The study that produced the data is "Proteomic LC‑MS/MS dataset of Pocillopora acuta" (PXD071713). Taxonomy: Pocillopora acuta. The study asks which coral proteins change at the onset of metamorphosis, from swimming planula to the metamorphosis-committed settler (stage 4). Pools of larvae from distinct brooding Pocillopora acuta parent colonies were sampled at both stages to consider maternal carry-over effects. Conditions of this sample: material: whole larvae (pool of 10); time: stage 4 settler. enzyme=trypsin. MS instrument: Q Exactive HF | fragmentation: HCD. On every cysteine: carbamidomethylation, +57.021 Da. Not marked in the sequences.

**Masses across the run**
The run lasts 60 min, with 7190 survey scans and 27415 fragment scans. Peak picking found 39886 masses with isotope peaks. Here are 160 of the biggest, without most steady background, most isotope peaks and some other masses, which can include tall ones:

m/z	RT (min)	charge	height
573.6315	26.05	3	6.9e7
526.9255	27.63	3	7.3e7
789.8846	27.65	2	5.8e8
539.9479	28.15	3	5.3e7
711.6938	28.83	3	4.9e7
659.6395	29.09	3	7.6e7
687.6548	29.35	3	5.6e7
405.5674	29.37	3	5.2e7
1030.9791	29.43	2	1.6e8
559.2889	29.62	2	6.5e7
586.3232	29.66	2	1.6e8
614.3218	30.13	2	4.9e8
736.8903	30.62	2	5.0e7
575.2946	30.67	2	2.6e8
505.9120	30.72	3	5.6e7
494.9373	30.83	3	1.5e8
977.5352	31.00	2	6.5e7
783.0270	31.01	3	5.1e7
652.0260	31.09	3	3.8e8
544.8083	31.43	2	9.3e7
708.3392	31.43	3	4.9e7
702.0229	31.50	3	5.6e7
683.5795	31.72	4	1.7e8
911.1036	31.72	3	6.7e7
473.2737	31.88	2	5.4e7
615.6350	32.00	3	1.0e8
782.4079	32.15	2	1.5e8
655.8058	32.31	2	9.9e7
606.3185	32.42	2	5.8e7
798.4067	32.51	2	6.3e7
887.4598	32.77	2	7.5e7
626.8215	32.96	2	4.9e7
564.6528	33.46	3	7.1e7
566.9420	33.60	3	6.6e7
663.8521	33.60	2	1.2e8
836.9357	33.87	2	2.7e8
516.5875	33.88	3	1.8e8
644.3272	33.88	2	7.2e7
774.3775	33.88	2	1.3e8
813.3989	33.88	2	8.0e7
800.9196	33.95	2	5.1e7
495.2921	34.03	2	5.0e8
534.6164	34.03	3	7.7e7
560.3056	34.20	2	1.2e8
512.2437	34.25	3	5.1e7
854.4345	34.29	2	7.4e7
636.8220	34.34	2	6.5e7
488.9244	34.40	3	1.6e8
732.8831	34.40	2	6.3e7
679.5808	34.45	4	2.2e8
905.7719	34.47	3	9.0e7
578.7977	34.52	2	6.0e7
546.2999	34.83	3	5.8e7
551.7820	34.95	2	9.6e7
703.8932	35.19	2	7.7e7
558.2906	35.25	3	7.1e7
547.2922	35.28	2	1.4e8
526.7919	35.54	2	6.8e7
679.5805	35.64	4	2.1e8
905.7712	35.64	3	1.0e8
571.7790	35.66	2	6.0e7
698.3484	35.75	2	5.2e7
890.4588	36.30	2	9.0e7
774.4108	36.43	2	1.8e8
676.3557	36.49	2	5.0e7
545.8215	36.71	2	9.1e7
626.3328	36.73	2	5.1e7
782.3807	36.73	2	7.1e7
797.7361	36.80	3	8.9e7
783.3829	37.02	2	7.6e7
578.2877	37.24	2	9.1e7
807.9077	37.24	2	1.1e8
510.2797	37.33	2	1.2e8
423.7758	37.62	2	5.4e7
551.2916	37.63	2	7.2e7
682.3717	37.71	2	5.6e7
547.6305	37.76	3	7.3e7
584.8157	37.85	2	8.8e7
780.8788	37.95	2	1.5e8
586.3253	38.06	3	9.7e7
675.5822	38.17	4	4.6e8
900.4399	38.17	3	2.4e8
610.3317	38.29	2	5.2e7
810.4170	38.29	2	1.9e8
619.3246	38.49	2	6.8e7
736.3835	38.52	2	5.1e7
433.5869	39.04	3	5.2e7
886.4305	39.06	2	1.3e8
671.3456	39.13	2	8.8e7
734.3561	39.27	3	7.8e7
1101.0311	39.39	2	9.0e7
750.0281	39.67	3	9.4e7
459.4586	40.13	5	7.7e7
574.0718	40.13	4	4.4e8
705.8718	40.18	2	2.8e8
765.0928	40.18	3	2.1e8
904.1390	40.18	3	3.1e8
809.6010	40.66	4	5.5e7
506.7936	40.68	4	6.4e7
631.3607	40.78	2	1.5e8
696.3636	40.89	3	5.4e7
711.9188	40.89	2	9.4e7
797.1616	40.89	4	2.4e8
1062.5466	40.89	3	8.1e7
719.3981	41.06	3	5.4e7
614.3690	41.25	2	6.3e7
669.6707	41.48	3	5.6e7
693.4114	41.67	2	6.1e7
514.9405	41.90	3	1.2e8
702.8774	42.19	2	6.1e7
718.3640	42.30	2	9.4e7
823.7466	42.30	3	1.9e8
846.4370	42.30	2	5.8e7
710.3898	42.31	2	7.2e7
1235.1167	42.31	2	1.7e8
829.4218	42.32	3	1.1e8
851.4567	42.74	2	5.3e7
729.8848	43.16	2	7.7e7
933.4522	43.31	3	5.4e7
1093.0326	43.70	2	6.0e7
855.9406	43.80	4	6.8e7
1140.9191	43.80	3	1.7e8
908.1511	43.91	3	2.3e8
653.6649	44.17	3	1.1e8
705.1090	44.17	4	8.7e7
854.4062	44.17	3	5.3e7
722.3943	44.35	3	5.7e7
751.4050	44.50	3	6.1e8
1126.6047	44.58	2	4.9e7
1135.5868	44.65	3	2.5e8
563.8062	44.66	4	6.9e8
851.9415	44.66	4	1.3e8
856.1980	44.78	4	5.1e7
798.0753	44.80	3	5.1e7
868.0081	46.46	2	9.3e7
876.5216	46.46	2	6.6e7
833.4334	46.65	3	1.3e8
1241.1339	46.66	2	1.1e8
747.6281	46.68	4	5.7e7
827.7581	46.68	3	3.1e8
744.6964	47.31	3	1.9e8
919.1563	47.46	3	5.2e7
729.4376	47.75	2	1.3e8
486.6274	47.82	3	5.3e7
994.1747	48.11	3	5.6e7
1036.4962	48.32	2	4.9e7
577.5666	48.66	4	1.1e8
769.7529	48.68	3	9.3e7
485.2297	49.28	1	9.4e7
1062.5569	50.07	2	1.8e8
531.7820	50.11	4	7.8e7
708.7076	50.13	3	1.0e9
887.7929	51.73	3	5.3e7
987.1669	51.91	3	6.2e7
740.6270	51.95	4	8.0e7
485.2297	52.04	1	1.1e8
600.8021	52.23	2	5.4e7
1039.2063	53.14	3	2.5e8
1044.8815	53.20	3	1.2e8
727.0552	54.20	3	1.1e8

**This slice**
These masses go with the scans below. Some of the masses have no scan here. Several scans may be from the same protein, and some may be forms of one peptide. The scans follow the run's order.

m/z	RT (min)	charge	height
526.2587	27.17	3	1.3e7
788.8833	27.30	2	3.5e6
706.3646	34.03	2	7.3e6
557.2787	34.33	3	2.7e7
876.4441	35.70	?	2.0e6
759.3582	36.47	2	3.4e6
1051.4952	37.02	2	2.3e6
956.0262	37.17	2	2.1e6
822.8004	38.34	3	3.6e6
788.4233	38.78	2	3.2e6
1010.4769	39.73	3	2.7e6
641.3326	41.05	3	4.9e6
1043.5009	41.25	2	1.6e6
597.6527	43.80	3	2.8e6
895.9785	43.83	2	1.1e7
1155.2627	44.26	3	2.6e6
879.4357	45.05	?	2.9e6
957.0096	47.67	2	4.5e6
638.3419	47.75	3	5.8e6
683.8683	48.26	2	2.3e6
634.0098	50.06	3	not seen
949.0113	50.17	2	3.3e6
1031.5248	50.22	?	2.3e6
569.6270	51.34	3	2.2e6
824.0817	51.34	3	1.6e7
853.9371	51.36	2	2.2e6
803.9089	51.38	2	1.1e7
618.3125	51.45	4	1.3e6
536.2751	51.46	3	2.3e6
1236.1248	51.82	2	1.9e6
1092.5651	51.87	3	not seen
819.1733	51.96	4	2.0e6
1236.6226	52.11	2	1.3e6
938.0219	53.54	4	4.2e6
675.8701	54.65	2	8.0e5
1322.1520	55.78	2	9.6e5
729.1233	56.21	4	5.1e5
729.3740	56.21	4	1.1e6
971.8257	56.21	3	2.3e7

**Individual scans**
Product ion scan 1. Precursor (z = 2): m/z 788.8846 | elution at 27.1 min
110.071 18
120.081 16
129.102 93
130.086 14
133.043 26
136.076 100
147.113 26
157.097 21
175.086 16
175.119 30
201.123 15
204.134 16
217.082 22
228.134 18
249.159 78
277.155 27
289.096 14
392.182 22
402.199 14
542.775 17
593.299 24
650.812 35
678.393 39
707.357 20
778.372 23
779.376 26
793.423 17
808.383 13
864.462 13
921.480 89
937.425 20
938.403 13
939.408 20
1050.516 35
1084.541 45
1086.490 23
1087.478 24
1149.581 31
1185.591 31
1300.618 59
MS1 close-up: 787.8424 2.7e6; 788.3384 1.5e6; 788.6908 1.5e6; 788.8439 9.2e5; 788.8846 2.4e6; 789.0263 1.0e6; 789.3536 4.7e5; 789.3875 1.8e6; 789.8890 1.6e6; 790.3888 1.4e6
What it could be:
#1 YLDTYGADKFVER (almost certain)
Source protein: Trifunctional enzyme subunit alpha, mitochondrial (pdam_00012738, A0A3M6TTN7, Pocillopora damicornis)
Explained peaks:
  120.081 Imm-F
  136.076 Imm-Y
  175.119 y1
  217.082 internal DT
  249.159 a2
  277.155 b2
  392.182 b3
  542.775 y9++
  593.299 y10++
  650.812 y11++
  678.393 y5
  707.357 y12++
  793.423 y6
  864.462 y7
  921.480 y8
  1084.541 y9
  1185.591 y10
  1300.618 y11

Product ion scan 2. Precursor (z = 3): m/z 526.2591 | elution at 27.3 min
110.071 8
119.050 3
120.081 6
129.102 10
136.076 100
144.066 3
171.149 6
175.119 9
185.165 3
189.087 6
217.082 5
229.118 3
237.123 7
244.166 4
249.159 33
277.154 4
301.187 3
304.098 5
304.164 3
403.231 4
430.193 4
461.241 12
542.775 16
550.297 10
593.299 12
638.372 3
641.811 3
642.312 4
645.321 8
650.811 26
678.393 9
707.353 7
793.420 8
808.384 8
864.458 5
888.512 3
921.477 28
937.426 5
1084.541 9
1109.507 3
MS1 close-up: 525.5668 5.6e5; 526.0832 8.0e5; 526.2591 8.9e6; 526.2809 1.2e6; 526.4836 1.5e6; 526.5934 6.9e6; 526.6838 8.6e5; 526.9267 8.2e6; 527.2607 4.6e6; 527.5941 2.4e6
Same neutral mass as scan 1, in a different charge state and at about the same time. Shared peaks include that scan's y6, y7, y8, y9, y9++, y10++, y11++ and y12++.
What it could be:
#1 YLDTYGADKFVER (almost certain)
Source protein: Trifunctional enzyme subunit alpha, mitochondrial (pdam_00012738, A0A3M6TTN7, Pocillopora damicornis)
Explained peaks:
  120.081 Imm-F
  136.076 Imm-Y
  175.119 y1
  189.087 internal DT-CO
  217.082 internal DT
  229.118 internal LD
  249.159 a2
  277.154 b2
  304.164 y2
  403.231 y3
  461.241 y8++
  542.775 y9++
  550.297 y4
  593.299 y10++
  641.811 y11-H2O++
  642.312 y11-H2O++ iso1
  650.811 y11++
  678.393 y5
  707.353 y12++
  793.420 y6
  864.458 y7
  921.477 y8
  1084.541 y9

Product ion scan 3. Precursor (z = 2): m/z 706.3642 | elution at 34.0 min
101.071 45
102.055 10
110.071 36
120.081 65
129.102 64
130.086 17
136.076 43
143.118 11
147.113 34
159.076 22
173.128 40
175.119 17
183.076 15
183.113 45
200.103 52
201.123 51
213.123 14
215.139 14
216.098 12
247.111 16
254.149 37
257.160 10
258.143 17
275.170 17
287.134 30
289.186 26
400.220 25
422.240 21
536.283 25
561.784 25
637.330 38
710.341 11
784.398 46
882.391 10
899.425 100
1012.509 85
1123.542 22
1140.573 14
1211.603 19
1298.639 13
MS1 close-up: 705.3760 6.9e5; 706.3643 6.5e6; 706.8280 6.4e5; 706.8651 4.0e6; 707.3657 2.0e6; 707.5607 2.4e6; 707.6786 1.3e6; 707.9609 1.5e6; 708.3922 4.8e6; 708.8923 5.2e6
What it could be:
#1 LSAQLDFTNFQK (almost certain)
Source protein: Trifunctional enzyme subunit alpha, mitochondrial (pdam_00012738, A0A3M6TTN7, Pocillopora damicornis)
Explained peaks:
  101.071 Imm-Q
  120.081 Imm-F
  129.102 y1-H2O
  130.086 y1-NH3
  147.113 y1
  159.076 internal SA
  173.128 a2
  183.113 b2-H2O
  200.103 internal AQ
  201.123 b2
  216.098 internal TN
  254.149 b3-H2O
  257.160 y2-H2O
  258.143 y2-NH3
  275.170 y2
  287.134 internal SAQ
  400.220 b4
  422.240 y3
  536.283 y4
  561.784 y9-H2O++
  637.330 y5
  784.398 y6
  882.391 y7-NH3
  899.425 y7
  1012.509 y8
  1123.542 y9-NH3
  1140.573 y9
  1211.603 y10
  1298.639 y11

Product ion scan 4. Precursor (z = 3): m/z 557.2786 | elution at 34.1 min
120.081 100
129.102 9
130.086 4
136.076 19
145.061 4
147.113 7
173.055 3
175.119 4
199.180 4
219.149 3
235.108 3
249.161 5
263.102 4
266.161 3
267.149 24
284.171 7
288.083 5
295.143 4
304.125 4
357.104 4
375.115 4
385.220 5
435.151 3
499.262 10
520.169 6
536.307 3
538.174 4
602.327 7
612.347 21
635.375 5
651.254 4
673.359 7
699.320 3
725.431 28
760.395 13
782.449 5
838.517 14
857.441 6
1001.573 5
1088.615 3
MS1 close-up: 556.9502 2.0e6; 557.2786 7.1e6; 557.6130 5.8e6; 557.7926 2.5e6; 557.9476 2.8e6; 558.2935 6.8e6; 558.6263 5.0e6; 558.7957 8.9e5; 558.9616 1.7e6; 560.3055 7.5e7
What it could be:
#1 FQHAN(+0.98)TLTTVDFFK (less likely)
#2 FQHANTLTTVDFFK with an M+1 precursor (less likely)
#3 FEIEHAHHGLSAGHK (less likely)
#4 FQ(+0.98)HANTLTTVDFFK (less likely)
Source protein: EF-hand domain-containing protein (PMEA_00028689, A0AAU9VWE7, Pocillopora meandrina), if the peptide is right
Explained peaks for the leading candidate:
  120.081 Imm-F
  129.102 y1-H2O
  130.086 y1-NH3
  147.113 y1
  857.441 y7

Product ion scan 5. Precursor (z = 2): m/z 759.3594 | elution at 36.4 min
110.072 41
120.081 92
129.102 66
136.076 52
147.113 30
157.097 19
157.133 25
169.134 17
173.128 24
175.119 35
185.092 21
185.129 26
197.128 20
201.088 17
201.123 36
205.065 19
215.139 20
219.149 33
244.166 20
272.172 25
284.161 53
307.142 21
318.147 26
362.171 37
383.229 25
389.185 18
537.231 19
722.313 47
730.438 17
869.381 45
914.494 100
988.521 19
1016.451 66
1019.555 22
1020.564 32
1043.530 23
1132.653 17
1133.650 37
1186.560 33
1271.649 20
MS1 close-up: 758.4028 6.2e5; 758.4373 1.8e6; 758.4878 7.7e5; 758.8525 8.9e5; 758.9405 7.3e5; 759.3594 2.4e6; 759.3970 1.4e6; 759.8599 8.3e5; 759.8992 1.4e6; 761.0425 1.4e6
What it could be:
#1 ALM(+15.99)GLFFGQTECK (almost certain)
Source protein: Trifunctional enzyme subunit alpha, mitochondrial (pdam_00012738, A0A3M6TTN7, Pocillopora damicornis)
Explained peaks:
  120.081 Imm-F
  129.102 y1-H2O
  147.113 y1
  157.133 a2
  185.129 b2
  307.142 y2
  318.147 internal LM(+15.99)G
  389.185 b4
  537.231 y4
  722.313 y6
  869.381 y7
  1016.451 y8
  1186.560 y10

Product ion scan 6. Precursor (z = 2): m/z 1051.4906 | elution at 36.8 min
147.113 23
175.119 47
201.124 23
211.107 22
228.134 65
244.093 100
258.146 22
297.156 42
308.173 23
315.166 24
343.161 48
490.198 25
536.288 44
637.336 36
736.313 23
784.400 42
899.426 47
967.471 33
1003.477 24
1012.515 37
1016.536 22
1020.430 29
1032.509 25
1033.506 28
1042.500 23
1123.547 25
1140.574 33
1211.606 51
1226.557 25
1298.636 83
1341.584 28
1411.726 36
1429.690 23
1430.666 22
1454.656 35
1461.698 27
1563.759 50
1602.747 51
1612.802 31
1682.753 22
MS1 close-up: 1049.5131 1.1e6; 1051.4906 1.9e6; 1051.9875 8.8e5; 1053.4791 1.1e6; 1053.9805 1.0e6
Against scan 3, this peptide measures about 690.25 Da heavier. The peaks in common include that scan's y4, y5, y6, y7, y8, y9, y10 and y11.
What it could be:
#1 DQVM(+15.99)SNLSAQLDFTNFQK (highly likely)
Source protein: Trifunctional enzyme subunit alpha, mitochondrial (pdam_00012738, A0A3M6TTN7, Pocillopora damicornis)
Explained peaks:
  147.113 y1
  201.124 internal LS
  228.134 internal QV
  244.093 b2
  258.146 y2-NH3
  315.166 a3
  343.161 b3
  490.198 b4
  536.288 y4
  637.336 y5
  784.400 y6
  899.426 y7
  1012.515 y8
  1042.500 prec-H2O++
  1123.547 y9-NH3
  1140.574 y9
  1211.606 y10
  1298.636 y11
  1411.726 y12
  1612.802 y14

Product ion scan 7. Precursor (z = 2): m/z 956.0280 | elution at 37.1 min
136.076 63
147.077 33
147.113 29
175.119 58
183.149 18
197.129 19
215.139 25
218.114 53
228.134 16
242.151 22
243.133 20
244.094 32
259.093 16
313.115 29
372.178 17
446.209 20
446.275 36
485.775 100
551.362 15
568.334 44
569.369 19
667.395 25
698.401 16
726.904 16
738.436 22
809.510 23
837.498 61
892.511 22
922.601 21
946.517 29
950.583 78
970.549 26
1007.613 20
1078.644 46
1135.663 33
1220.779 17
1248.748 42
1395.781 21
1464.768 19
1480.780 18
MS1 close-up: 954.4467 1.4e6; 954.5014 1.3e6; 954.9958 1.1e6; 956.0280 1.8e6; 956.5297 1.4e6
What it could be:
#1 RPVNTVAVLGAGLM(+15.99)GAGIAQ (almost certain)
Source protein: Trifunctional enzyme subunit alpha, mitochondrial (pdam_00012738, A0A3M6TTN7, Pocillopora damicornis)
Explained peaks:
  147.077 y1
  197.129 internal PV
  218.114 y2
  242.151 internal LGA
  568.334 b12++
  667.395 b6
  698.401 b14++
  726.904 b15++
  738.436 b7
  837.498 b8
  950.583 b9
  1007.613 b10
  1078.644 b11
  1135.663 b12
  1248.748 b13
  1395.781 b14

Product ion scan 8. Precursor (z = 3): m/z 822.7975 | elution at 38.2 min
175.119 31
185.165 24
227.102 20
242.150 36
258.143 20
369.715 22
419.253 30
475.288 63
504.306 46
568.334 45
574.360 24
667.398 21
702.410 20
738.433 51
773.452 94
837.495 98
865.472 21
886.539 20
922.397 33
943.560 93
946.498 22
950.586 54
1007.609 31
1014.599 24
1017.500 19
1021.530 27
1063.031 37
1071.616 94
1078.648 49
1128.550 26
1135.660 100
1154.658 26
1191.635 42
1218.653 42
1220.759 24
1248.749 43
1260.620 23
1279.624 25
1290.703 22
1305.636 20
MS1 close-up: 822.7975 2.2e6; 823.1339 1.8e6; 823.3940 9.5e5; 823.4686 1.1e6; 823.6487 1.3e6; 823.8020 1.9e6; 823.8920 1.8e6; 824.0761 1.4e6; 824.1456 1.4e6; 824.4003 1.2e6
Against scan 7, this peptide measures about 555.33 Da heavier. Recurring here: scan 7's b7, b8, b9, b10, b11, b12, b12++ and b13. Shifted by that mass: scan 7's y1 to 702.410 (y6 here), y2 to 773.452 (y7 here).
What it could be:
#1 RPVNTVAVLGAGLM(+15.99)GAGIAQVSLQK (almost certain)
Source protein: Trifunctional enzyme subunit alpha, mitochondrial (pdam_00012738, A0A3M6TTN7, Pocillopora damicornis)
Explained peaks:
  242.150 internal LQ
  258.143 y2-NH3
  369.715 b7++
  419.253 b8++
  475.288 y4
  504.306 b10++
  568.334 b12++
  574.360 y5
  667.398 b6
  702.410 y6
  738.433 b7
  773.452 y7
  837.495 b8
  886.539 y8
  943.560 y9
  950.586 b9
  1007.609 b10
  1014.599 y10
  1071.616 y11
  1078.648 b11
  1135.660 b12
  1154.658 y12-CH4SO
  1218.653 y12
  1220.759 a13
  1248.749 b13

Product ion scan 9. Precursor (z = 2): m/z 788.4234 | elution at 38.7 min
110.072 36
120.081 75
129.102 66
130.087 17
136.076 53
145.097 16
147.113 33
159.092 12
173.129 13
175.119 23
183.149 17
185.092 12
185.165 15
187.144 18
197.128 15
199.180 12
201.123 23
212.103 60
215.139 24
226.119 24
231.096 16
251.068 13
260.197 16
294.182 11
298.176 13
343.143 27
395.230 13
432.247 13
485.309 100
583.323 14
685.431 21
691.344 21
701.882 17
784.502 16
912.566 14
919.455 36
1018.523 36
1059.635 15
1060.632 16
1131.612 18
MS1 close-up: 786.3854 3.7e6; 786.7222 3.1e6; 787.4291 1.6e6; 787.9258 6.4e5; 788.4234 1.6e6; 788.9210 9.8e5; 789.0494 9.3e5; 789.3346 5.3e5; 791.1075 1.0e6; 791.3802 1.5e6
What it could be:
#1 LTTELVEVMQGVEK (highly likely)
Source protein: Trifunctional enzyme subunit alpha, mitochondrial (pdam_00012738, A0A3M6TTN7, Pocillopora damicornis)
Explained peaks:
  129.102 y1-H2O
  130.087 y1-NH3
  147.113 y1
  187.144 a2
  197.128 b2-H2O
  215.139 b2
  298.176 b3-H2O
  432.247 y4
  691.344 y6
  919.455 y8
  1018.523 y9
  1131.612 y10

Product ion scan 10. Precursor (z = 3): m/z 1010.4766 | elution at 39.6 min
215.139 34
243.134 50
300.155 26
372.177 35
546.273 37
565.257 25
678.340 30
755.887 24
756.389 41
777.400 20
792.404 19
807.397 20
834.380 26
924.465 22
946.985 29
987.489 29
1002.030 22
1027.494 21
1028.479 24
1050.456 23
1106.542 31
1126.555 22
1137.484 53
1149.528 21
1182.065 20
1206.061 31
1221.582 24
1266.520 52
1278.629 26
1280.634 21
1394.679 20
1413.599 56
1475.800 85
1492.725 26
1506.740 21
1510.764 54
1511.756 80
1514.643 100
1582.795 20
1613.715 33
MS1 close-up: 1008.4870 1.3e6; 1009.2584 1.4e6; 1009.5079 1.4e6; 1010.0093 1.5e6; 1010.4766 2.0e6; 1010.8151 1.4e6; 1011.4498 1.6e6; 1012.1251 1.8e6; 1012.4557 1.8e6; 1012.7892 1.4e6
What it could be:
#1 IEEFVNGALDSFDKNQDGEIELSEMAK with an M+1 precursor (highly likely)
Source protein: EF-hand domain-containing protein (PMEA_00028689, A0AAU9VWE7, Pocillopora meandrina)
Explained peaks:
  215.139 a2
  243.134 b2
  300.155 internal ALD
  372.177 b3
  565.257 y5
  678.340 y6
  807.397 y7
  1028.479 y18++
  1106.542 y10
  1206.061 y22++
  1221.582 y11

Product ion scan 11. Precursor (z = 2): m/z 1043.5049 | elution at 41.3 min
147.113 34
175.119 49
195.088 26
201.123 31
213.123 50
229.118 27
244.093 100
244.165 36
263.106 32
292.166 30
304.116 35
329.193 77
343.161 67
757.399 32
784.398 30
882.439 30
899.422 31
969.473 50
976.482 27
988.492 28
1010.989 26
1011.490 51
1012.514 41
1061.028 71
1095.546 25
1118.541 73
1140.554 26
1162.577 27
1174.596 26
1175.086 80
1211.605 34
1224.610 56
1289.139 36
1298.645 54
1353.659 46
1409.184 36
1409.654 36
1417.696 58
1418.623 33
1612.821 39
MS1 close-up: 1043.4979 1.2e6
Against scan 6, the neutral mass is about 15.97 Da lighter. The peaks in common include scan 6's y1, y6, y7, y8, y9, y10, y11 and y14.
What it could be:
#1 DQVMSNLSAQLDFTNFQK (highly likely)
Source protein: Trifunctional enzyme subunit alpha, mitochondrial (pdam_00012738, A0A3M6TTN7, Pocillopora damicornis)
Explained peaks:
  147.113 y1
  244.093 b2
  343.161 b3
  784.398 y6
  899.422 y7
  1012.514 y8
  1140.554 y9
  1211.605 y10
  1298.645 y11
  1612.821 y14

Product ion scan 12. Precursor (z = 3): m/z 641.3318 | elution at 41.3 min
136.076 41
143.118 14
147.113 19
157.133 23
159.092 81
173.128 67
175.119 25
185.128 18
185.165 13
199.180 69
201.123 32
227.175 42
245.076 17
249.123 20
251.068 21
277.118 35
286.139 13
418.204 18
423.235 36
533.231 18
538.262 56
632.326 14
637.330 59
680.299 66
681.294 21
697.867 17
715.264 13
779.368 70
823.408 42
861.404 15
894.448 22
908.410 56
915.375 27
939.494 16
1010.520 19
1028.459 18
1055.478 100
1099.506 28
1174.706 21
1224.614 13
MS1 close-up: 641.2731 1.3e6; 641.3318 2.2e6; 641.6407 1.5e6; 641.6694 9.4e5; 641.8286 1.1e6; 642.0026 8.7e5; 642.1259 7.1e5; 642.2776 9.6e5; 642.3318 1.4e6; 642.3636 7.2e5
What it could be:
#1 LADEVGIDVAAHVAEDLGK (highly likely)
Source protein: Trifunctional enzyme subunit alpha, mitochondrial (pdam_00012738, A0A3M6TTN7, Pocillopora damicornis)
Explained peaks:
  147.113 y1
  157.133 a2
  185.128 b2
  632.326 y6
  697.867 y14++
  894.448 b9-H2O
  939.494 y9
  1010.520 y10
  1224.614 y12

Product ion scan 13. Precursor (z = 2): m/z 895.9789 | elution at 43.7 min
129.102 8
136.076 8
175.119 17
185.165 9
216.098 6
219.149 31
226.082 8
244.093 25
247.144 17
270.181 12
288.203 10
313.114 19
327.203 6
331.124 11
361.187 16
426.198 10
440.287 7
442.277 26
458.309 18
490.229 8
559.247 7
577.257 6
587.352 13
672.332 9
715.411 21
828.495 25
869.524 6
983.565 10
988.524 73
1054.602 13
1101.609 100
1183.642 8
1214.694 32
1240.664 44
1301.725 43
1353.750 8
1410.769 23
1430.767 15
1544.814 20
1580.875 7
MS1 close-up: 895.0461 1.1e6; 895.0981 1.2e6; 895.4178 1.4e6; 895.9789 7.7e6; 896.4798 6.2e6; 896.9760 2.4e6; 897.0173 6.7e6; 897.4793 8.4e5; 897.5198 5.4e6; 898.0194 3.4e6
What it could be:
#1 FVNESILCLQEGILR (almost certain)
Source protein: Trifunctional enzyme subunit alpha, mitochondrial (pdam_00012738, A0A3M6TTN7, Pocillopora damicornis)
Explained peaks:
  175.119 y1
  216.098 internal NE-CO
  219.149 a2
  226.082 internal NE-H2O
  244.093 internal NE
  247.144 b2
  288.203 y2
  313.114 internal NES-H2O
  331.124 internal NES
  361.187 b3
  458.309 y4
  490.229 b4
  559.247 b5-H2O
  577.257 b5
  587.352 y5
  672.332 b6-H2O
  715.411 y6
  828.495 y7
  988.524 y8
  1101.609 y9
  1214.694 y10
  1301.725 y11
  1430.767 y12
  1544.814 y13

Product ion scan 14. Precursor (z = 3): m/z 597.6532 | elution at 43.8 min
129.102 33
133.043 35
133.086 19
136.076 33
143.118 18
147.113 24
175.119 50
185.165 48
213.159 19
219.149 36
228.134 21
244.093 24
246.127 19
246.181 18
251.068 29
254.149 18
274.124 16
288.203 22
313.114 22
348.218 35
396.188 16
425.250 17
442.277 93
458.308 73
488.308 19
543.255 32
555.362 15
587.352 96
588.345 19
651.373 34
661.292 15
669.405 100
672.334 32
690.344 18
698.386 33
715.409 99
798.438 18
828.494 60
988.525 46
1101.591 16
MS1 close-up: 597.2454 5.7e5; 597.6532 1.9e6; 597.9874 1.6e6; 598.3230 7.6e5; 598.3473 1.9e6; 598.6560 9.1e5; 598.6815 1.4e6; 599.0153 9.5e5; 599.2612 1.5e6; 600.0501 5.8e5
The same neutral mass as scan 13, in a different charge state and at about the same time. Recurring here: that scan's y1, y2, y4, y5, y6, y7 and y8.
What it could be:
#1 FVNESILCLQEGILR (almost certain)
Source protein: Trifunctional enzyme subunit alpha, mitochondrial (pdam_00012738, A0A3M6TTN7, Pocillopora damicornis)
Explained peaks:
  133.043 Imm-C(cam)
  175.119 y1
  219.149 a2
  244.093 internal NE
  246.127 internal LC-CO
  274.124 internal LC
  288.203 y2
  458.308 y4
  587.352 y5
  672.334 b6-H2O
  690.344 b6
  698.386 y6-NH3
  715.409 y6
  828.494 y7
  988.525 y8

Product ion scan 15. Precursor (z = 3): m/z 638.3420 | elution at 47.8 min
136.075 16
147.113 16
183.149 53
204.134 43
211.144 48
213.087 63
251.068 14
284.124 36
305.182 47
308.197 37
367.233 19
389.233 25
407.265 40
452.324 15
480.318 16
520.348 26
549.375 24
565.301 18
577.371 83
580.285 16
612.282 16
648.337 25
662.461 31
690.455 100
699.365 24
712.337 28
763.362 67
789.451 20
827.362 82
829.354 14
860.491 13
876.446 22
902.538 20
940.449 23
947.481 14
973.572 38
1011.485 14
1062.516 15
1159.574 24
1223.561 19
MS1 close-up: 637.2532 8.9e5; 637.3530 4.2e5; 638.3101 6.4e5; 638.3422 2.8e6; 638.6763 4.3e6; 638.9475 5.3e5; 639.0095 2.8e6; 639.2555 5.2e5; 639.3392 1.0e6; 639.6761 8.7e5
What it could be:
#1 LPPLVGLPDALDM(+15.99)M(+15.99)LTGK (almost certain)
Source protein: Trifunctional enzyme subunit alpha, mitochondrial (pdam_00012738, A0A3M6TTN7, Pocillopora damicornis)
Explained peaks:
  147.113 y1
  183.149 a2
  204.134 y2
  211.144 b2
  213.087 internal PD
  284.124 internal PDA
  305.182 y3
  308.197 b3
  367.233 internal PLVG
  407.265 internal PPLV
  480.318 internal PLVGL
  520.348 b5
  549.375 a6
  565.301 y5
  577.371 b6
  580.285 y11-CH4SO++
  612.282 y11++
  648.337 y6-CH4SO
  662.461 a7
  690.455 b7
  712.337 y6
  763.362 y7-CH4SO
  827.362 y7
  876.446 y8-CH4SO
  902.538 b9
  940.449 y8
  947.481 y9-CH4SO
  973.572 b10
  1011.485 y9
  1062.516 y10-CH4SO
  1223.561 y11

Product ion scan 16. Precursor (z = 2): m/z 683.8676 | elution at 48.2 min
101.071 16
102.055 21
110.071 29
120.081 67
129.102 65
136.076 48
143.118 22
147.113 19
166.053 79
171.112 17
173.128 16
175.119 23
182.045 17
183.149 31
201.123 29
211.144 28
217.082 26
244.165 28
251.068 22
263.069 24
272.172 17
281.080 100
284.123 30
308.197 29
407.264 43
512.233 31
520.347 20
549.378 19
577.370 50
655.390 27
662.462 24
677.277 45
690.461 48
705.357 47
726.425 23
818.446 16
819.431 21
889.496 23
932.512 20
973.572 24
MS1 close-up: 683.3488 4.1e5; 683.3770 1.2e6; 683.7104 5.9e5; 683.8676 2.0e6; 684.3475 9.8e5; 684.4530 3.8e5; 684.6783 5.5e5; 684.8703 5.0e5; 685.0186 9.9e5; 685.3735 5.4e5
Compared with scan 15, this peptide measures about 546.28 Da lighter. The peaks in common include scan 15's b2, b3, b5, b6, b7 and b10. Shifted by that mass: that scan's y6 to 166.053 (y1 here), y7 to 281.080 (y2 here), y11 to 677.277 (y6 here).
What it could be:
#1 LPPLVGLPDALDM(+15.99) (almost certain)
Source protein: Trifunctional enzyme subunit alpha, mitochondrial (pdam_00012738, A0A3M6TTN7, Pocillopora damicornis)
Explained peaks:
  102.055 y1-CH4SO
  166.053 y1
  183.149 a2
  211.144 b2
  217.082 y2-CH4SO
  263.069 y2-H2O
  281.080 y2
  284.123 internal PDA
  308.197 b3
  407.264 internal PPLV
  512.233 internal PDALD
  520.347 b5
  549.378 a6
  577.370 b6
  662.462 a7
  677.277 y6
  690.461 b7
  973.572 b10

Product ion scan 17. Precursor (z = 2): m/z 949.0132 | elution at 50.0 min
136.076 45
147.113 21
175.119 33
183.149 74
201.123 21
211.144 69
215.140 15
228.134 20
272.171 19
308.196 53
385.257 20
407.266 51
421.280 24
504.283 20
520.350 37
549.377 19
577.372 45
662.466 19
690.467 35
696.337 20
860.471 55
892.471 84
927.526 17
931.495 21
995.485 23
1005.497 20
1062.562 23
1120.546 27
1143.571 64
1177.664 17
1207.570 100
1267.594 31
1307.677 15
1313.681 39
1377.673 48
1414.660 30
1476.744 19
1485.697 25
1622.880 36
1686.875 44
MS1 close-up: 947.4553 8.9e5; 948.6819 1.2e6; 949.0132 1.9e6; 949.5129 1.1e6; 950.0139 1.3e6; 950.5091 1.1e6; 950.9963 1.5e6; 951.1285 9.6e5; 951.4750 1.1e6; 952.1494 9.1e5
Against scan 15, the neutral mass is about 15.99 Da lighter. Shared peaks include that scan's b2, b3, b5, b6 and y1. Moved by the same mass: scan 15's y6 to 696.337, y9 to 995.485, y11 to 1207.570.
What it could be:
#1 LPPLVGLPDALDMM(+15.99)LTGK (about even)
#2 LPPLVGLPDALDM(+15.99)MLTGK (about even)
Source protein: Trifunctional enzyme subunit alpha, mitochondrial (pdam_00012738, A0A3M6TTN7, Pocillopora damicornis)
Explained peaks for the leading candidate:
  147.113 y1
  183.149 a2
  211.144 b2
  215.140 internal LT
  308.196 b3
  407.266 internal PPLV
  421.280 b4
  520.350 b5
  549.377 a6
  577.372 b6
  696.337 y6
  860.471 y17-CH4SO++
  892.471 y17++
  931.495 y9-CH4SO
  995.485 y9
  1143.571 y11-CH4SO
  1207.570 y11
  1313.681 y13-CH4SO
  1377.673 y13
  1476.744 y14
  1622.880 y16-CH4SO
  1686.875 y16

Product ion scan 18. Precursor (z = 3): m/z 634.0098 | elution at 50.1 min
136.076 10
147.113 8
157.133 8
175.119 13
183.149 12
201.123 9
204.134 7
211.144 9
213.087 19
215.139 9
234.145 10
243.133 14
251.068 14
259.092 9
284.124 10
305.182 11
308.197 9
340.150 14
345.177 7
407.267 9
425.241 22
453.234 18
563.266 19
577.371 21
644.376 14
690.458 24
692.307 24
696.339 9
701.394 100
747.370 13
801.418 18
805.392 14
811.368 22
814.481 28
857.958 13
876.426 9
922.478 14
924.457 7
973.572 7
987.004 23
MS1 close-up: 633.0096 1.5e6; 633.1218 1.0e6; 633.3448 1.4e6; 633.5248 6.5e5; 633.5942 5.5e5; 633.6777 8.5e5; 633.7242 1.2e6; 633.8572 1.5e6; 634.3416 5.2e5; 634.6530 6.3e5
What it could be:
#1 LPPLVGLPDALDMM(+15.99)LTGK with an M+3 precursor (about even)
#2 LPPLVGLPDALDM(+15.99)MLTGK with an M+3 precursor (about even)
Source protein: Trifunctional enzyme subunit alpha, mitochondrial (pdam_00012738, A0A3M6TTN7, Pocillopora damicornis)
Explained peaks for the leading candidate:
  147.113 y1
  183.149 a2
  201.123 y4-NH3++
  204.134 y2
  211.144 b2
  284.124 internal PDA
  305.182 y3
  308.197 b3
  407.267 internal PPLV
  577.371 b6
  690.458 b7
  696.339 y6
  747.370 y7-CH4SO
  811.368 y7
  924.457 y8
  973.572 b10

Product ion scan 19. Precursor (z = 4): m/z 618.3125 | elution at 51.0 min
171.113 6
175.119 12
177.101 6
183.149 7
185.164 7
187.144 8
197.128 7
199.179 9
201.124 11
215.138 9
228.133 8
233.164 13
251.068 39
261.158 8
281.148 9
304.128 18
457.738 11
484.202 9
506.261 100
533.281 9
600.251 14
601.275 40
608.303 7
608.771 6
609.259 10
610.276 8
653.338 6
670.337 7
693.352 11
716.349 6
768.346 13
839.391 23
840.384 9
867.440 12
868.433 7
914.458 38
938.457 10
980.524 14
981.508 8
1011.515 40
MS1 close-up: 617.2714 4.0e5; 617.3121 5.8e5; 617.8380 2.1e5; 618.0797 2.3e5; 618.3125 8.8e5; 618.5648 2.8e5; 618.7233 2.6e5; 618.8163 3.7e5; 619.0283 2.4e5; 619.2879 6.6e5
What it could be:
#1 NPVDGDIGAVFGLGFPPFHGGPFR (highly likely)
Source protein: Trifunctional enzyme subunit alpha, mitochondrial (pdam_00012738, A0A3M6TTN7, Pocillopora damicornis)
Explained peaks:
  171.113 internal IG
  175.119 y1
  197.128 internal PV
  228.133 internal GAV
  457.738 y8++
  484.202 internal PVDGD
  506.261 y9++
  533.281 y5
  608.303 y11++
  670.337 y6
  693.352 y13++
  768.346 b8
  839.391 b9
  914.458 y8
  938.457 b10
  1011.515 y9

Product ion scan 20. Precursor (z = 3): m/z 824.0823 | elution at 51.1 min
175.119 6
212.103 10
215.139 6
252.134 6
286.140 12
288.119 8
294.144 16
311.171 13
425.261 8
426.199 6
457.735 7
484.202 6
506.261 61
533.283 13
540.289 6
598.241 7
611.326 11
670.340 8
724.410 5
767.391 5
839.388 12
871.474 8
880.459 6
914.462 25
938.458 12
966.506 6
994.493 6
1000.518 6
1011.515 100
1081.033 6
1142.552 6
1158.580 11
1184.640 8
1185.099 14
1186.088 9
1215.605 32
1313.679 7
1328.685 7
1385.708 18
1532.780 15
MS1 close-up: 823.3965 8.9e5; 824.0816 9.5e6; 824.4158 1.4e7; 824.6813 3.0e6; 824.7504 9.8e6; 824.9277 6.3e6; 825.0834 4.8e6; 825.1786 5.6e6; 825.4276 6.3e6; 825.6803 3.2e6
The same neutral mass as scan 19, at another charge and at about the same time. Shared peaks include that scan's b10, y1, y5, y6, y8, y8++, y9 and y9++.
What it could be:
#1 NPVDGDIGAVFGLGFPPFHGGPFR (almost certain)
Source protein: Trifunctional enzyme subunit alpha, mitochondrial (pdam_00012738, A0A3M6TTN7, Pocillopora damicornis)
Explained peaks:
  175.119 y1
  212.103 b2
  286.140 internal GDI
  294.144 b3-NH3
  311.171 b3
  426.199 b4
  457.735 y8++
  484.202 internal PVDGD
  506.261 y9++
  533.283 y5
  598.241 b6
  670.340 y6
  839.388 b9
  880.459 y17++
  914.462 y8
  938.458 b10
  1011.515 y9
  1142.552 b12
  1158.580 y10
  1215.605 y11
  1328.685 y12
  1385.708 y13
  1532.780 y14

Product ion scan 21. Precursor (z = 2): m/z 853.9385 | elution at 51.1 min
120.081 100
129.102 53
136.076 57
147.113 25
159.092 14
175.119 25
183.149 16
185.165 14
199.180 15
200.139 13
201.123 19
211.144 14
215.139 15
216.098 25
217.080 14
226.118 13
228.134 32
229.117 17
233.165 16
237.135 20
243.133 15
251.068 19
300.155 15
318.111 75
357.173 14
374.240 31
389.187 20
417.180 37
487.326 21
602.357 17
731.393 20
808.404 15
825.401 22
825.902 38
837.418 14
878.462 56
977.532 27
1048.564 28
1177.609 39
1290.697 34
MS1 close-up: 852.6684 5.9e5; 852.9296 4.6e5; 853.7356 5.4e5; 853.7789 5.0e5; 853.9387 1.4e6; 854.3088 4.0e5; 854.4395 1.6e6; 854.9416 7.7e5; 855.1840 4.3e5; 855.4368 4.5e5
What it could be:
#1 ADMVIEAVFEDINIK (almost certain)
Source protein: Trifunctional enzyme subunit alpha, mitochondrial (pdam_00012738, A0A3M6TTN7, Pocillopora damicornis)
Explained peaks:
  120.081 Imm-F
  129.102 y1-H2O
  147.113 y1
  200.139 internal IN-CO
  201.123 internal DI-CO
  215.139 internal IE-CO
  228.134 internal IN
  229.117 internal DI
  243.133 internal IE
  300.155 internal EAV
  318.111 b3
  374.240 y3
  389.187 a4
  417.180 b4
  487.326 y4
  731.393 y6
  878.462 y7
  977.532 y8
  1048.564 y9
  1177.609 y10
  1290.697 y11

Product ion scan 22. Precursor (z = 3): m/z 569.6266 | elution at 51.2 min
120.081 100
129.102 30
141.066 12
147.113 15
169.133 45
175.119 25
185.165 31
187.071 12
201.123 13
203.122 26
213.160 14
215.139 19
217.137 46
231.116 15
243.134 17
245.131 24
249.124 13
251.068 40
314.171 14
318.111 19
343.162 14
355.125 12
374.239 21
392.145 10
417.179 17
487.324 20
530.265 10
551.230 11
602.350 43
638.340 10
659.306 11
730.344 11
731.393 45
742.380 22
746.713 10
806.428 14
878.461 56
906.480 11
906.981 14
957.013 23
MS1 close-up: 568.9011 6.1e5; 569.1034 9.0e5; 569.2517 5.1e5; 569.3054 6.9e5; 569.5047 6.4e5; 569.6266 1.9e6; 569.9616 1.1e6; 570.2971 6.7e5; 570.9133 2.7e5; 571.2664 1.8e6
Same neutral mass as scan 21, in a different charge state and at about the same time. Shared peaks include scan 21's b3, b4, y1, y3, y4, y6 and y7.
What it could be:
#1 ADMVIEAVFEDINIK (almost certain)
Source protein: Trifunctional enzyme subunit alpha, mitochondrial (pdam_00012738, A0A3M6TTN7, Pocillopora damicornis)
Explained peaks:
  120.081 Imm-F
  129.102 y1-H2O
  147.113 y1
  185.165 internal VI-CO
  187.071 b2
  203.122 internal MV-CO
  213.160 internal VI
  215.139 internal IE-CO
  231.116 internal MV
  243.134 internal IE
  314.171 internal IEA
  318.111 b3
  343.162 internal DIN
  374.239 y3
  392.145 internal FED
  417.179 b4
  487.324 y4
  530.265 b5
  602.350 y5
  659.306 b6
  730.344 b7
  731.393 y6
  878.461 y7

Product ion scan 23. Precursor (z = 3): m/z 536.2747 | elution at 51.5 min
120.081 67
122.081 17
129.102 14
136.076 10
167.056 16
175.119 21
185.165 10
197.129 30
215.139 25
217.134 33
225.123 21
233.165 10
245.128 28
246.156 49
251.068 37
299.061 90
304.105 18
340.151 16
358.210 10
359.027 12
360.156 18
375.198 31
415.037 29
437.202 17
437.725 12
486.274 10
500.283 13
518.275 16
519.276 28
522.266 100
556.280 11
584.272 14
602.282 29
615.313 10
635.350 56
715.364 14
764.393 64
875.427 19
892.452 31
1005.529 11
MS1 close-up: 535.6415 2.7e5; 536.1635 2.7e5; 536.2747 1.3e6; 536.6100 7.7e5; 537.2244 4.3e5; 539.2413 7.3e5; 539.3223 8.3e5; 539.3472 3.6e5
What it could be:
#1 ELDPFLQELFEAR (almost certain)
Source protein: EF-hand domain-containing protein (PMEA_00028689, A0AAU9VWE7, Pocillopora meandrina)
Explained peaks:
  120.081 Imm-F
  175.119 y1
  215.139 a2
  217.134 internal PF-CO
  225.123 b2-H2O
  245.128 internal PF
  246.156 y2
  340.151 b3-H2O
  358.210 internal PFL
  360.156 internal DPF
  375.198 y3
  437.202 b4-H2O
  437.725 y7-H2O++
  486.274 internal PFLQ
  522.266 y4
  584.272 b5-H2O
  602.282 b5
  615.313 internal PFLQE
  635.350 y5
  715.364 b6
  764.393 y6
  875.427 y7-NH3
  892.452 y7
  1005.529 y8

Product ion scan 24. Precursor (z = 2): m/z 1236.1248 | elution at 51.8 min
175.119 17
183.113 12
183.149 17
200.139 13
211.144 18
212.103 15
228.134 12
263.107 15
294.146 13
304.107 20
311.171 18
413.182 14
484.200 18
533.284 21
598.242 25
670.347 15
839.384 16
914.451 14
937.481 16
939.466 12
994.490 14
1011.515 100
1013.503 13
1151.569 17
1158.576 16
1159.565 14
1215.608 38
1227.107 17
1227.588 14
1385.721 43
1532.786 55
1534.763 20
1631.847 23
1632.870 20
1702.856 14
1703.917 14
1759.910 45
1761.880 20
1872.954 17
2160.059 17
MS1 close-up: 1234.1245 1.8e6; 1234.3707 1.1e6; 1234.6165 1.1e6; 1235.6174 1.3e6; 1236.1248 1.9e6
What it could be:
#1 NPVDGDIGAVFGLGFPPFHGGPFR with an M+1 precursor (almost certain)
Source protein: Trifunctional enzyme subunit alpha, mitochondrial (pdam_00012738, A0A3M6TTN7, Pocillopora damicornis)
Explained peaks:
  175.119 y1
  212.103 b2
  228.134 internal GAV
  294.146 b3-NH3
  311.171 b3
  484.200 internal PVDGD
  533.284 y5
  598.242 b6
  670.347 y6
  839.384 b9
  914.451 y8
  994.490 y9-NH3
  1011.515 y9
  1158.576 y10
  1215.608 y11
  1227.107 prec-NH3++
  1385.721 y13
  1532.786 y14
  1631.847 y15
  1702.856 y16
  1759.910 y17
  1872.954 y18
  2160.059 y21

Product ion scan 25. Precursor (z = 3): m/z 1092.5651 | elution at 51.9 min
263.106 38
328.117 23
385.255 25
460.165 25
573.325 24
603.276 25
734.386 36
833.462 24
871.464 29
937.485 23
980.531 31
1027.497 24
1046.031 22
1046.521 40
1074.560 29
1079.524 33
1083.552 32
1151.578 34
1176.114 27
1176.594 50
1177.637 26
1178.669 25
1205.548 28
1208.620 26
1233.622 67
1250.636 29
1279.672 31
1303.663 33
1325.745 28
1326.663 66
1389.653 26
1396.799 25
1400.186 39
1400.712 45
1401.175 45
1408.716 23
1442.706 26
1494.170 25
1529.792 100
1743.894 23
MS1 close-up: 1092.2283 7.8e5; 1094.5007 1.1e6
What it could be:
#1 NYDGRLEIDELAQILPTEQNFLLQFHR with an M+3 precursor (about even)
Source protein: EF-hand domain-containing protein (PMEA_00028689, A0AAU9VWE7, Pocillopora meandrina), if the peptide is right
Explained peaks:
  603.276 b10++
  1027.497 b18-NH3++
  1205.548 b10
  1389.653 b12
  1529.792 y12
  1743.894 b15

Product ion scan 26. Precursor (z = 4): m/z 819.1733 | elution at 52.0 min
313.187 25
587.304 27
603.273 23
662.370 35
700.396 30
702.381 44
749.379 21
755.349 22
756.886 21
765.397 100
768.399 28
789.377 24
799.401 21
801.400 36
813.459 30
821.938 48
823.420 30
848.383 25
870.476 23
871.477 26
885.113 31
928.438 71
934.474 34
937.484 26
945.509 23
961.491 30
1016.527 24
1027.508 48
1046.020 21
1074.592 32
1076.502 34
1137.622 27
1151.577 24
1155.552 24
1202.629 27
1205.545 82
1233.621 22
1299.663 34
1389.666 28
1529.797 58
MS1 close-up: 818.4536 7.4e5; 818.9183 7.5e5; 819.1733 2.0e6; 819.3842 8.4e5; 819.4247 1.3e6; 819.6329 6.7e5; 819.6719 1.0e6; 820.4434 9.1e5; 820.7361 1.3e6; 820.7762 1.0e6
What it could be:
#1 NYDGRLEIDELAQILPTEQNFLLQFHR with an M+1 precursor (highly likely)
Source protein: EF-hand domain-containing protein (PMEA_00028689, A0AAU9VWE7, Pocillopora meandrina)
Explained peaks:
  313.187 internal LAQ
  587.304 y4
  603.273 b10++
  700.396 y5
  756.886 y12-NH3++
  765.397 y12++
  813.459 y6
  821.938 y13++
  848.383 b7
  961.491 b8
  1027.508 b18-NH3++
  1074.592 y8
  1076.502 b9
  1202.629 y9
  1205.545 b10
  1389.666 b12
  1529.797 y12

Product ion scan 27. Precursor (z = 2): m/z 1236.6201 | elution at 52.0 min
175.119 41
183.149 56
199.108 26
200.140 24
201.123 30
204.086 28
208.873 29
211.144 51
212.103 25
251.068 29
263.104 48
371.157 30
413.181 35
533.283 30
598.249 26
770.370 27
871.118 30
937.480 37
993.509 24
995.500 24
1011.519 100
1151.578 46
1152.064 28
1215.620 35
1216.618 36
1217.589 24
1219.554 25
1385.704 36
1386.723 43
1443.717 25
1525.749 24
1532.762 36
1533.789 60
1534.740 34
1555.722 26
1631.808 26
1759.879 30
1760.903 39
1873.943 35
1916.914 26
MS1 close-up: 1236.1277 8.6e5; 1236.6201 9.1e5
What it could be:
#1 NPVDGDIGAVFGLGFPPFHGGPFR with an M+2 precursor (highly likely)
Source protein: Trifunctional enzyme subunit alpha, mitochondrial (pdam_00012738, A0A3M6TTN7, Pocillopora damicornis)
Explained peaks:
  175.119 y1
  212.103 b2
  533.283 y5
  598.249 b6
  1011.519 y9
  1215.620 y11
  1216.618 y11 iso1
  1385.704 y13
  1532.762 y14
  1759.879 y17

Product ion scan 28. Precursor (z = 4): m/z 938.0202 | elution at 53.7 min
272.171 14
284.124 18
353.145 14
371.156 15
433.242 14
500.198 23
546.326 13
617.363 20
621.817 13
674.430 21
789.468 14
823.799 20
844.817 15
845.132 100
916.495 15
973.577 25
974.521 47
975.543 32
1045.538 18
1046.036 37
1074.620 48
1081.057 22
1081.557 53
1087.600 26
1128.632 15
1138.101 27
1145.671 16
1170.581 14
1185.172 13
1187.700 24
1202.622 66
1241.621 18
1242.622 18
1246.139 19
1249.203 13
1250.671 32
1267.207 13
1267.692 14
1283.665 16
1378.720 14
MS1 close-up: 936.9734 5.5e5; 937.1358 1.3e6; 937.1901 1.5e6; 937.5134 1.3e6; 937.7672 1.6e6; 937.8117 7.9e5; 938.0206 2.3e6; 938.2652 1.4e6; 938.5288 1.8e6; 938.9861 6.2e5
What it could be:
#1 MGLVDQLVKPLGPGLKPPAENTLQYLEDIAIQSAK with an M+2 precursor (about even)
Source protein: Trifunctional enzyme subunit alpha, mitochondrial (pdam_00012738, A0A3M6TTN7, Pocillopora damicornis), if the peptide is right
Explained peaks:
  433.242 y4
  546.326 y5
  617.363 y6
  974.521 y9
  1087.600 y10
  1128.632 b22++
  1185.172 b23++
  1249.203 b24++
  1250.671 y11
  1378.720 y12

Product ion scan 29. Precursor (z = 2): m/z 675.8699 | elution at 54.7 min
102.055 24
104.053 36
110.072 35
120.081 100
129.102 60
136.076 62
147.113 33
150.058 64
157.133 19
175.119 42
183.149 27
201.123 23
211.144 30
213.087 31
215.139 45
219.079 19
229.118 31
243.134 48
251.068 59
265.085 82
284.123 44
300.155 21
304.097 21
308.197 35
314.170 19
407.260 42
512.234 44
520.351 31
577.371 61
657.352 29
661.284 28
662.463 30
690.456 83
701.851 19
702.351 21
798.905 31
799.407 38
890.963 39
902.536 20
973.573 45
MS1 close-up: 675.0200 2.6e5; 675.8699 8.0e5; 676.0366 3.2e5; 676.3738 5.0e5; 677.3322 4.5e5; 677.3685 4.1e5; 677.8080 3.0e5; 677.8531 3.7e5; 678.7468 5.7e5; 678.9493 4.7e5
Against scan 16, the neutral mass is about 16.00 Da lighter. The peaks in common include that scan's b2, b3, b5, b6, b7 and b10. Shifted by that mass: that scan's y1 to 150.058, y2 to 265.085, y6 to 661.284.
What it could be:
#1 LPPLVGLPDALDM (almost certain)
Source protein: Trifunctional enzyme subunit alpha, mitochondrial (pdam_00012738, A0A3M6TTN7, Pocillopora damicornis)
Explained peaks:
  104.053 Imm-M
  150.058 y1
  183.149 a2
  211.144 b2
  265.085 y2
  284.123 internal PDA
  300.155 internal DAL
  308.197 b3
  512.234 internal PDALD
  520.351 b5
  577.371 b6
  661.284 y6
  662.463 a7
  690.456 b7
  902.536 b9
  973.573 b10

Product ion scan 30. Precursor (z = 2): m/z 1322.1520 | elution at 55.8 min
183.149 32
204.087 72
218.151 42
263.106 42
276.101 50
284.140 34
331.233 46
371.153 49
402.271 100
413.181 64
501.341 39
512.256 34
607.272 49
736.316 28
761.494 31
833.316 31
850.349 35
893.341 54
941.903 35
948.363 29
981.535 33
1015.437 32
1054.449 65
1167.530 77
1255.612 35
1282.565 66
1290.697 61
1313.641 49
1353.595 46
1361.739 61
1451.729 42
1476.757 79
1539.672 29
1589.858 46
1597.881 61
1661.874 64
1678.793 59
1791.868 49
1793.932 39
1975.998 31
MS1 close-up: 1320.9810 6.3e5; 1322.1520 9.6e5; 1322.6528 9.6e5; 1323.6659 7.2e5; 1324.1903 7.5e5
What it could be:
#1 KFDTDENGFIDAGELDDFLVALAK (highly likely)
Source protein: EF-hand domain-containing protein (PMEA_00028689, A0AAU9VWE7, Pocillopora meandrina)
Explained peaks:
  218.151 y2
  331.233 y3
  402.271 y4
  501.341 y5
  607.272 b5
  736.316 b6
  761.494 y7
  850.349 b7
  941.903 b17++
  1015.437 b18++
  1054.449 b9
  1167.530 b10
  1282.565 b11
  1290.697 y12
  1313.641 prec-NH3++
  1353.595 b12
  1361.739 y13
  1476.757 y14
  1539.672 b14
  1589.858 y15
  1793.932 y17

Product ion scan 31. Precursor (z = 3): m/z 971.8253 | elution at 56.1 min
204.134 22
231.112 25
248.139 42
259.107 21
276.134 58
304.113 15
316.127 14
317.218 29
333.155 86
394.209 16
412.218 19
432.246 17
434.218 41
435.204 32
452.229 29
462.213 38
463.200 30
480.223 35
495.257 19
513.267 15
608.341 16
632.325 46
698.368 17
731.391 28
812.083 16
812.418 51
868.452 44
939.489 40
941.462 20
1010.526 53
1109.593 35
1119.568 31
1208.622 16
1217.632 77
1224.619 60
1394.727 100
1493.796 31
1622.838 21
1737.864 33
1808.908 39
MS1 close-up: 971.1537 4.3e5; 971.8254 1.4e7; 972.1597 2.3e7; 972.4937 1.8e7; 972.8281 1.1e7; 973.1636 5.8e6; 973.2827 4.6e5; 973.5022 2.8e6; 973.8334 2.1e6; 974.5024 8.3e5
Against scan 12, the neutral mass is about 991.48 Da heavier. The peaks in common include that scan's y6, y9, y10 and y12.
What it could be:
#1 QFGFPVGSATLADEVGIDVAAHVAEDLGK (almost certain)
Source protein: Trifunctional enzyme subunit alpha, mitochondrial (pdam_00012738, A0A3M6TTN7, Pocillopora damicornis)
Explained peaks:
  204.134 y2
  248.139 a2
  259.107 b2-NH3
  276.134 b2
  316.127 b3-NH3
  317.218 y3
  333.155 b3
  412.218 internal PVGSA
  432.246 y4
  452.229 a4
  462.213 b4-H2O
  463.200 b4-NH3
  480.223 b4
  513.267 internal PVGSAT
  632.325 y6
  731.391 y7
  868.452 y8
  939.489 y9
  1010.526 y10
  1109.593 y11
  1119.568 y23++
  1208.622 y25-H2O++
  1217.632 y25++
  1224.619 y12
  1394.727 y14
  1493.796 y15
  1622.838 y16
  1737.864 y17
  1808.908 y18

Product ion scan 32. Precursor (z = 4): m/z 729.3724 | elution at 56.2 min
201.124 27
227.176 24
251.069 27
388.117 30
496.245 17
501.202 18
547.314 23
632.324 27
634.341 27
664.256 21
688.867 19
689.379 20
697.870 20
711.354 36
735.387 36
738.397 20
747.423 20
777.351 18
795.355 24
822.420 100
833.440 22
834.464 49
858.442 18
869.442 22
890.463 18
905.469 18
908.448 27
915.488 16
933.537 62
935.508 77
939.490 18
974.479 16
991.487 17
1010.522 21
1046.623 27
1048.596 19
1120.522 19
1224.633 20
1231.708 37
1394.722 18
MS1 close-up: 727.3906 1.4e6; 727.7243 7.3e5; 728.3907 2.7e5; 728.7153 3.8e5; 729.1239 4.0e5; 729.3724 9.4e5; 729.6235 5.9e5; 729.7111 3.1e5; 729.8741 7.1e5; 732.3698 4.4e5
What it could be:
#1 QFGFPVGSATLADEVGIDVAAHVAEDLGK with an M+1 precursor (about even)
Source protein: Trifunctional enzyme subunit alpha, mitochondrial (pdam_00012738, A0A3M6TTN7, Pocillopora damicornis), if the peptide is right
Explained peaks:
  632.324 y6
  688.867 y14-H2O++
  697.870 y14++
  738.397 y15-H2O++
  869.442 y17++
  939.490 y9
  974.479 b10-H2O
  1010.522 y10
  1224.633 y12
  1394.722 y14

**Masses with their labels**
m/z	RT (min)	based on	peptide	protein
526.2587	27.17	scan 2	YLDTYGADKFVER	Trifunctional enzyme subunit alpha, mitochondrial (A0A3M6TTN7)
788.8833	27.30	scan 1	YLDTYGADKFVER	Trifunctional enzyme subunit alpha, mitochondrial (A0A3M6TTN7)
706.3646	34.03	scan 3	LSAQLDFTNFQK	Trifunctional enzyme subunit alpha, mitochondrial (A0A3M6TTN7)
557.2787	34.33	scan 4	FQHAN(+0.98)TLTTVDFFK (only a guess)	EF-hand domain-containing protein (A0AAU9VWE7), if the peptide is right
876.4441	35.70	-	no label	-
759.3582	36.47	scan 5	ALM(+15.99)GLFFGQTECK	Trifunctional enzyme subunit alpha, mitochondrial (A0A3M6TTN7)
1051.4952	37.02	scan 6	DQVM(+15.99)SNLSAQLDFTNFQK	Trifunctional enzyme subunit alpha, mitochondrial (A0A3M6TTN7)
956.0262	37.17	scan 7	RPVNTVAVLGAGLM(+15.99)GAGIAQ	Trifunctional enzyme subunit alpha, mitochondrial (A0A3M6TTN7)
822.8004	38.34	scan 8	RPVNTVAVLGAGLM(+15.99)GAGIAQVSLQK	Trifunctional enzyme subunit alpha, mitochondrial (A0A3M6TTN7)
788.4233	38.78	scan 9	LTTELVEVMQGVEK	Trifunctional enzyme subunit alpha, mitochondrial (A0A3M6TTN7)
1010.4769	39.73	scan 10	IEEFVNGALDSFDKNQDGEIELSEMAK with an M+1 precursor	EF-hand domain-containing protein (A0AAU9VWE7)
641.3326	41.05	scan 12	LADEVGIDVAAHVAEDLGK	Trifunctional enzyme subunit alpha, mitochondrial (A0A3M6TTN7)
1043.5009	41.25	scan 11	DQVMSNLSAQLDFTNFQK	Trifunctional enzyme subunit alpha, mitochondrial (A0A3M6TTN7)
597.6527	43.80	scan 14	FVNESILCLQEGILR	Trifunctional enzyme subunit alpha, mitochondrial (A0A3M6TTN7)
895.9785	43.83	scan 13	FVNESILCLQEGILR	Trifunctional enzyme subunit alpha, mitochondrial (A0A3M6TTN7)
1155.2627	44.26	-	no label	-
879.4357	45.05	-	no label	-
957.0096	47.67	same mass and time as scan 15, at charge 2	LPPLVGLPDALDM(+15.99)M(+15.99)LTGK	Trifunctional enzyme subunit alpha, mitochondrial (A0A3M6TTN7)
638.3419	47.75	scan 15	LPPLVGLPDALDM(+15.99)M(+15.99)LTGK	Trifunctional enzyme subunit alpha, mitochondrial (A0A3M6TTN7)
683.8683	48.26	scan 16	LPPLVGLPDALDM(+15.99)	Trifunctional enzyme subunit alpha, mitochondrial (A0A3M6TTN7)
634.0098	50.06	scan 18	LPPLVGLPDALDMM(+15.99)LTGK with an M+3 precursor (site uncertain)	Trifunctional enzyme subunit alpha, mitochondrial (A0A3M6TTN7)
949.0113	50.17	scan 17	LPPLVGLPDALDMM(+15.99)LTGK (site uncertain)	Trifunctional enzyme subunit alpha, mitochondrial (A0A3M6TTN7)
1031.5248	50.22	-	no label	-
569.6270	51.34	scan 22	ADMVIEAVFEDINIK	Trifunctional enzyme subunit alpha, mitochondrial (A0A3M6TTN7)
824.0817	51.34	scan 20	NPVDGDIGAVFGLGFPPFHGGPFR	Trifunctional enzyme subunit alpha, mitochondrial (A0A3M6TTN7)
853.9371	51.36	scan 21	ADMVIEAVFEDINIK	Trifunctional enzyme subunit alpha, mitochondrial (A0A3M6TTN7)
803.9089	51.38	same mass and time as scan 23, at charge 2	ELDPFLQELFEAR	EF-hand domain-containing protein (A0AAU9VWE7)
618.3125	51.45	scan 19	NPVDGDIGAVFGLGFPPFHGGPFR	Trifunctional enzyme subunit alpha, mitochondrial (A0A3M6TTN7)
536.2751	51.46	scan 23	ELDPFLQELFEAR	EF-hand domain-containing protein (A0AAU9VWE7)
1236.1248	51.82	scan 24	NPVDGDIGAVFGLGFPPFHGGPFR with an M+1 precursor	Trifunctional enzyme subunit alpha, mitochondrial (A0A3M6TTN7)
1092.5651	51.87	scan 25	NYDGRLEIDELAQILPTEQNFLLQFHR with an M+3 precursor (uncertain)	EF-hand domain-containing protein (A0AAU9VWE7), if the peptide is right
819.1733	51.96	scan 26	NYDGRLEIDELAQILPTEQNFLLQFHR with an M+1 precursor	EF-hand domain-containing protein (A0AAU9VWE7)
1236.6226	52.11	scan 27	NPVDGDIGAVFGLGFPPFHGGPFR with an M+2 precursor	Trifunctional enzyme subunit alpha, mitochondrial (A0A3M6TTN7)
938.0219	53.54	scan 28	MGLVDQLVKPLGPGLKPPAENTLQYLEDIAIQSAK with an M+2 precursor (uncertain)	Trifunctional enzyme subunit alpha, mitochondrial (A0A3M6TTN7), if the peptide is right
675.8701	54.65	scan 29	LPPLVGLPDALDM	Trifunctional enzyme subunit alpha, mitochondrial (A0A3M6TTN7)
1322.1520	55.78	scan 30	KFDTDENGFIDAGELDDFLVALAK	EF-hand domain-containing protein (A0AAU9VWE7)
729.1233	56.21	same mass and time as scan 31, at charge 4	QFGFPVGSATLADEVGIDVAAHVAEDLGK	Trifunctional enzyme subunit alpha, mitochondrial (A0A3M6TTN7)
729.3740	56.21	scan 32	QFGFPVGSATLADEVGIDVAAHVAEDLGK with an M+1 precursor (uncertain)	Trifunctional enzyme subunit alpha, mitochondrial (A0A3M6TTN7), if the peptide is right
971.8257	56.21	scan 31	QFGFPVGSATLADEVGIDVAAHVAEDLGK	Trifunctional enzyme subunit alpha, mitochondrial (A0A3M6TTN7)

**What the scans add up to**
- Scans 1, 2, 3, 5, 6, 7, 8, 9, 11, 12, 13, 14, 15, 16, 17, 18, 19, 20, 21, 22, 24, 27, 29 and 31: 14 peptides of Trifunctional enzyme subunit alpha, mitochondrial (pdam_00012738, A0A3M6TTN7, Pocillopora damicornis). These scans cover residues 70-83, 190-207, 329-341, 350-374, 414-446, 568-596 and 670-721 of its 754 residues. Scans 28 and 32 may belong here too.
- Scans 10, 23, 26 and 30: 4 peptides of EF-hand domain-containing protein (PMEA_00028689, A0AAU9VWE7, Pocillopora meandrina). These scans cover residues 31-54, 290-302, 325-351 and 400-426 of its 571 residues. Scans 4 and 25 may belong here too.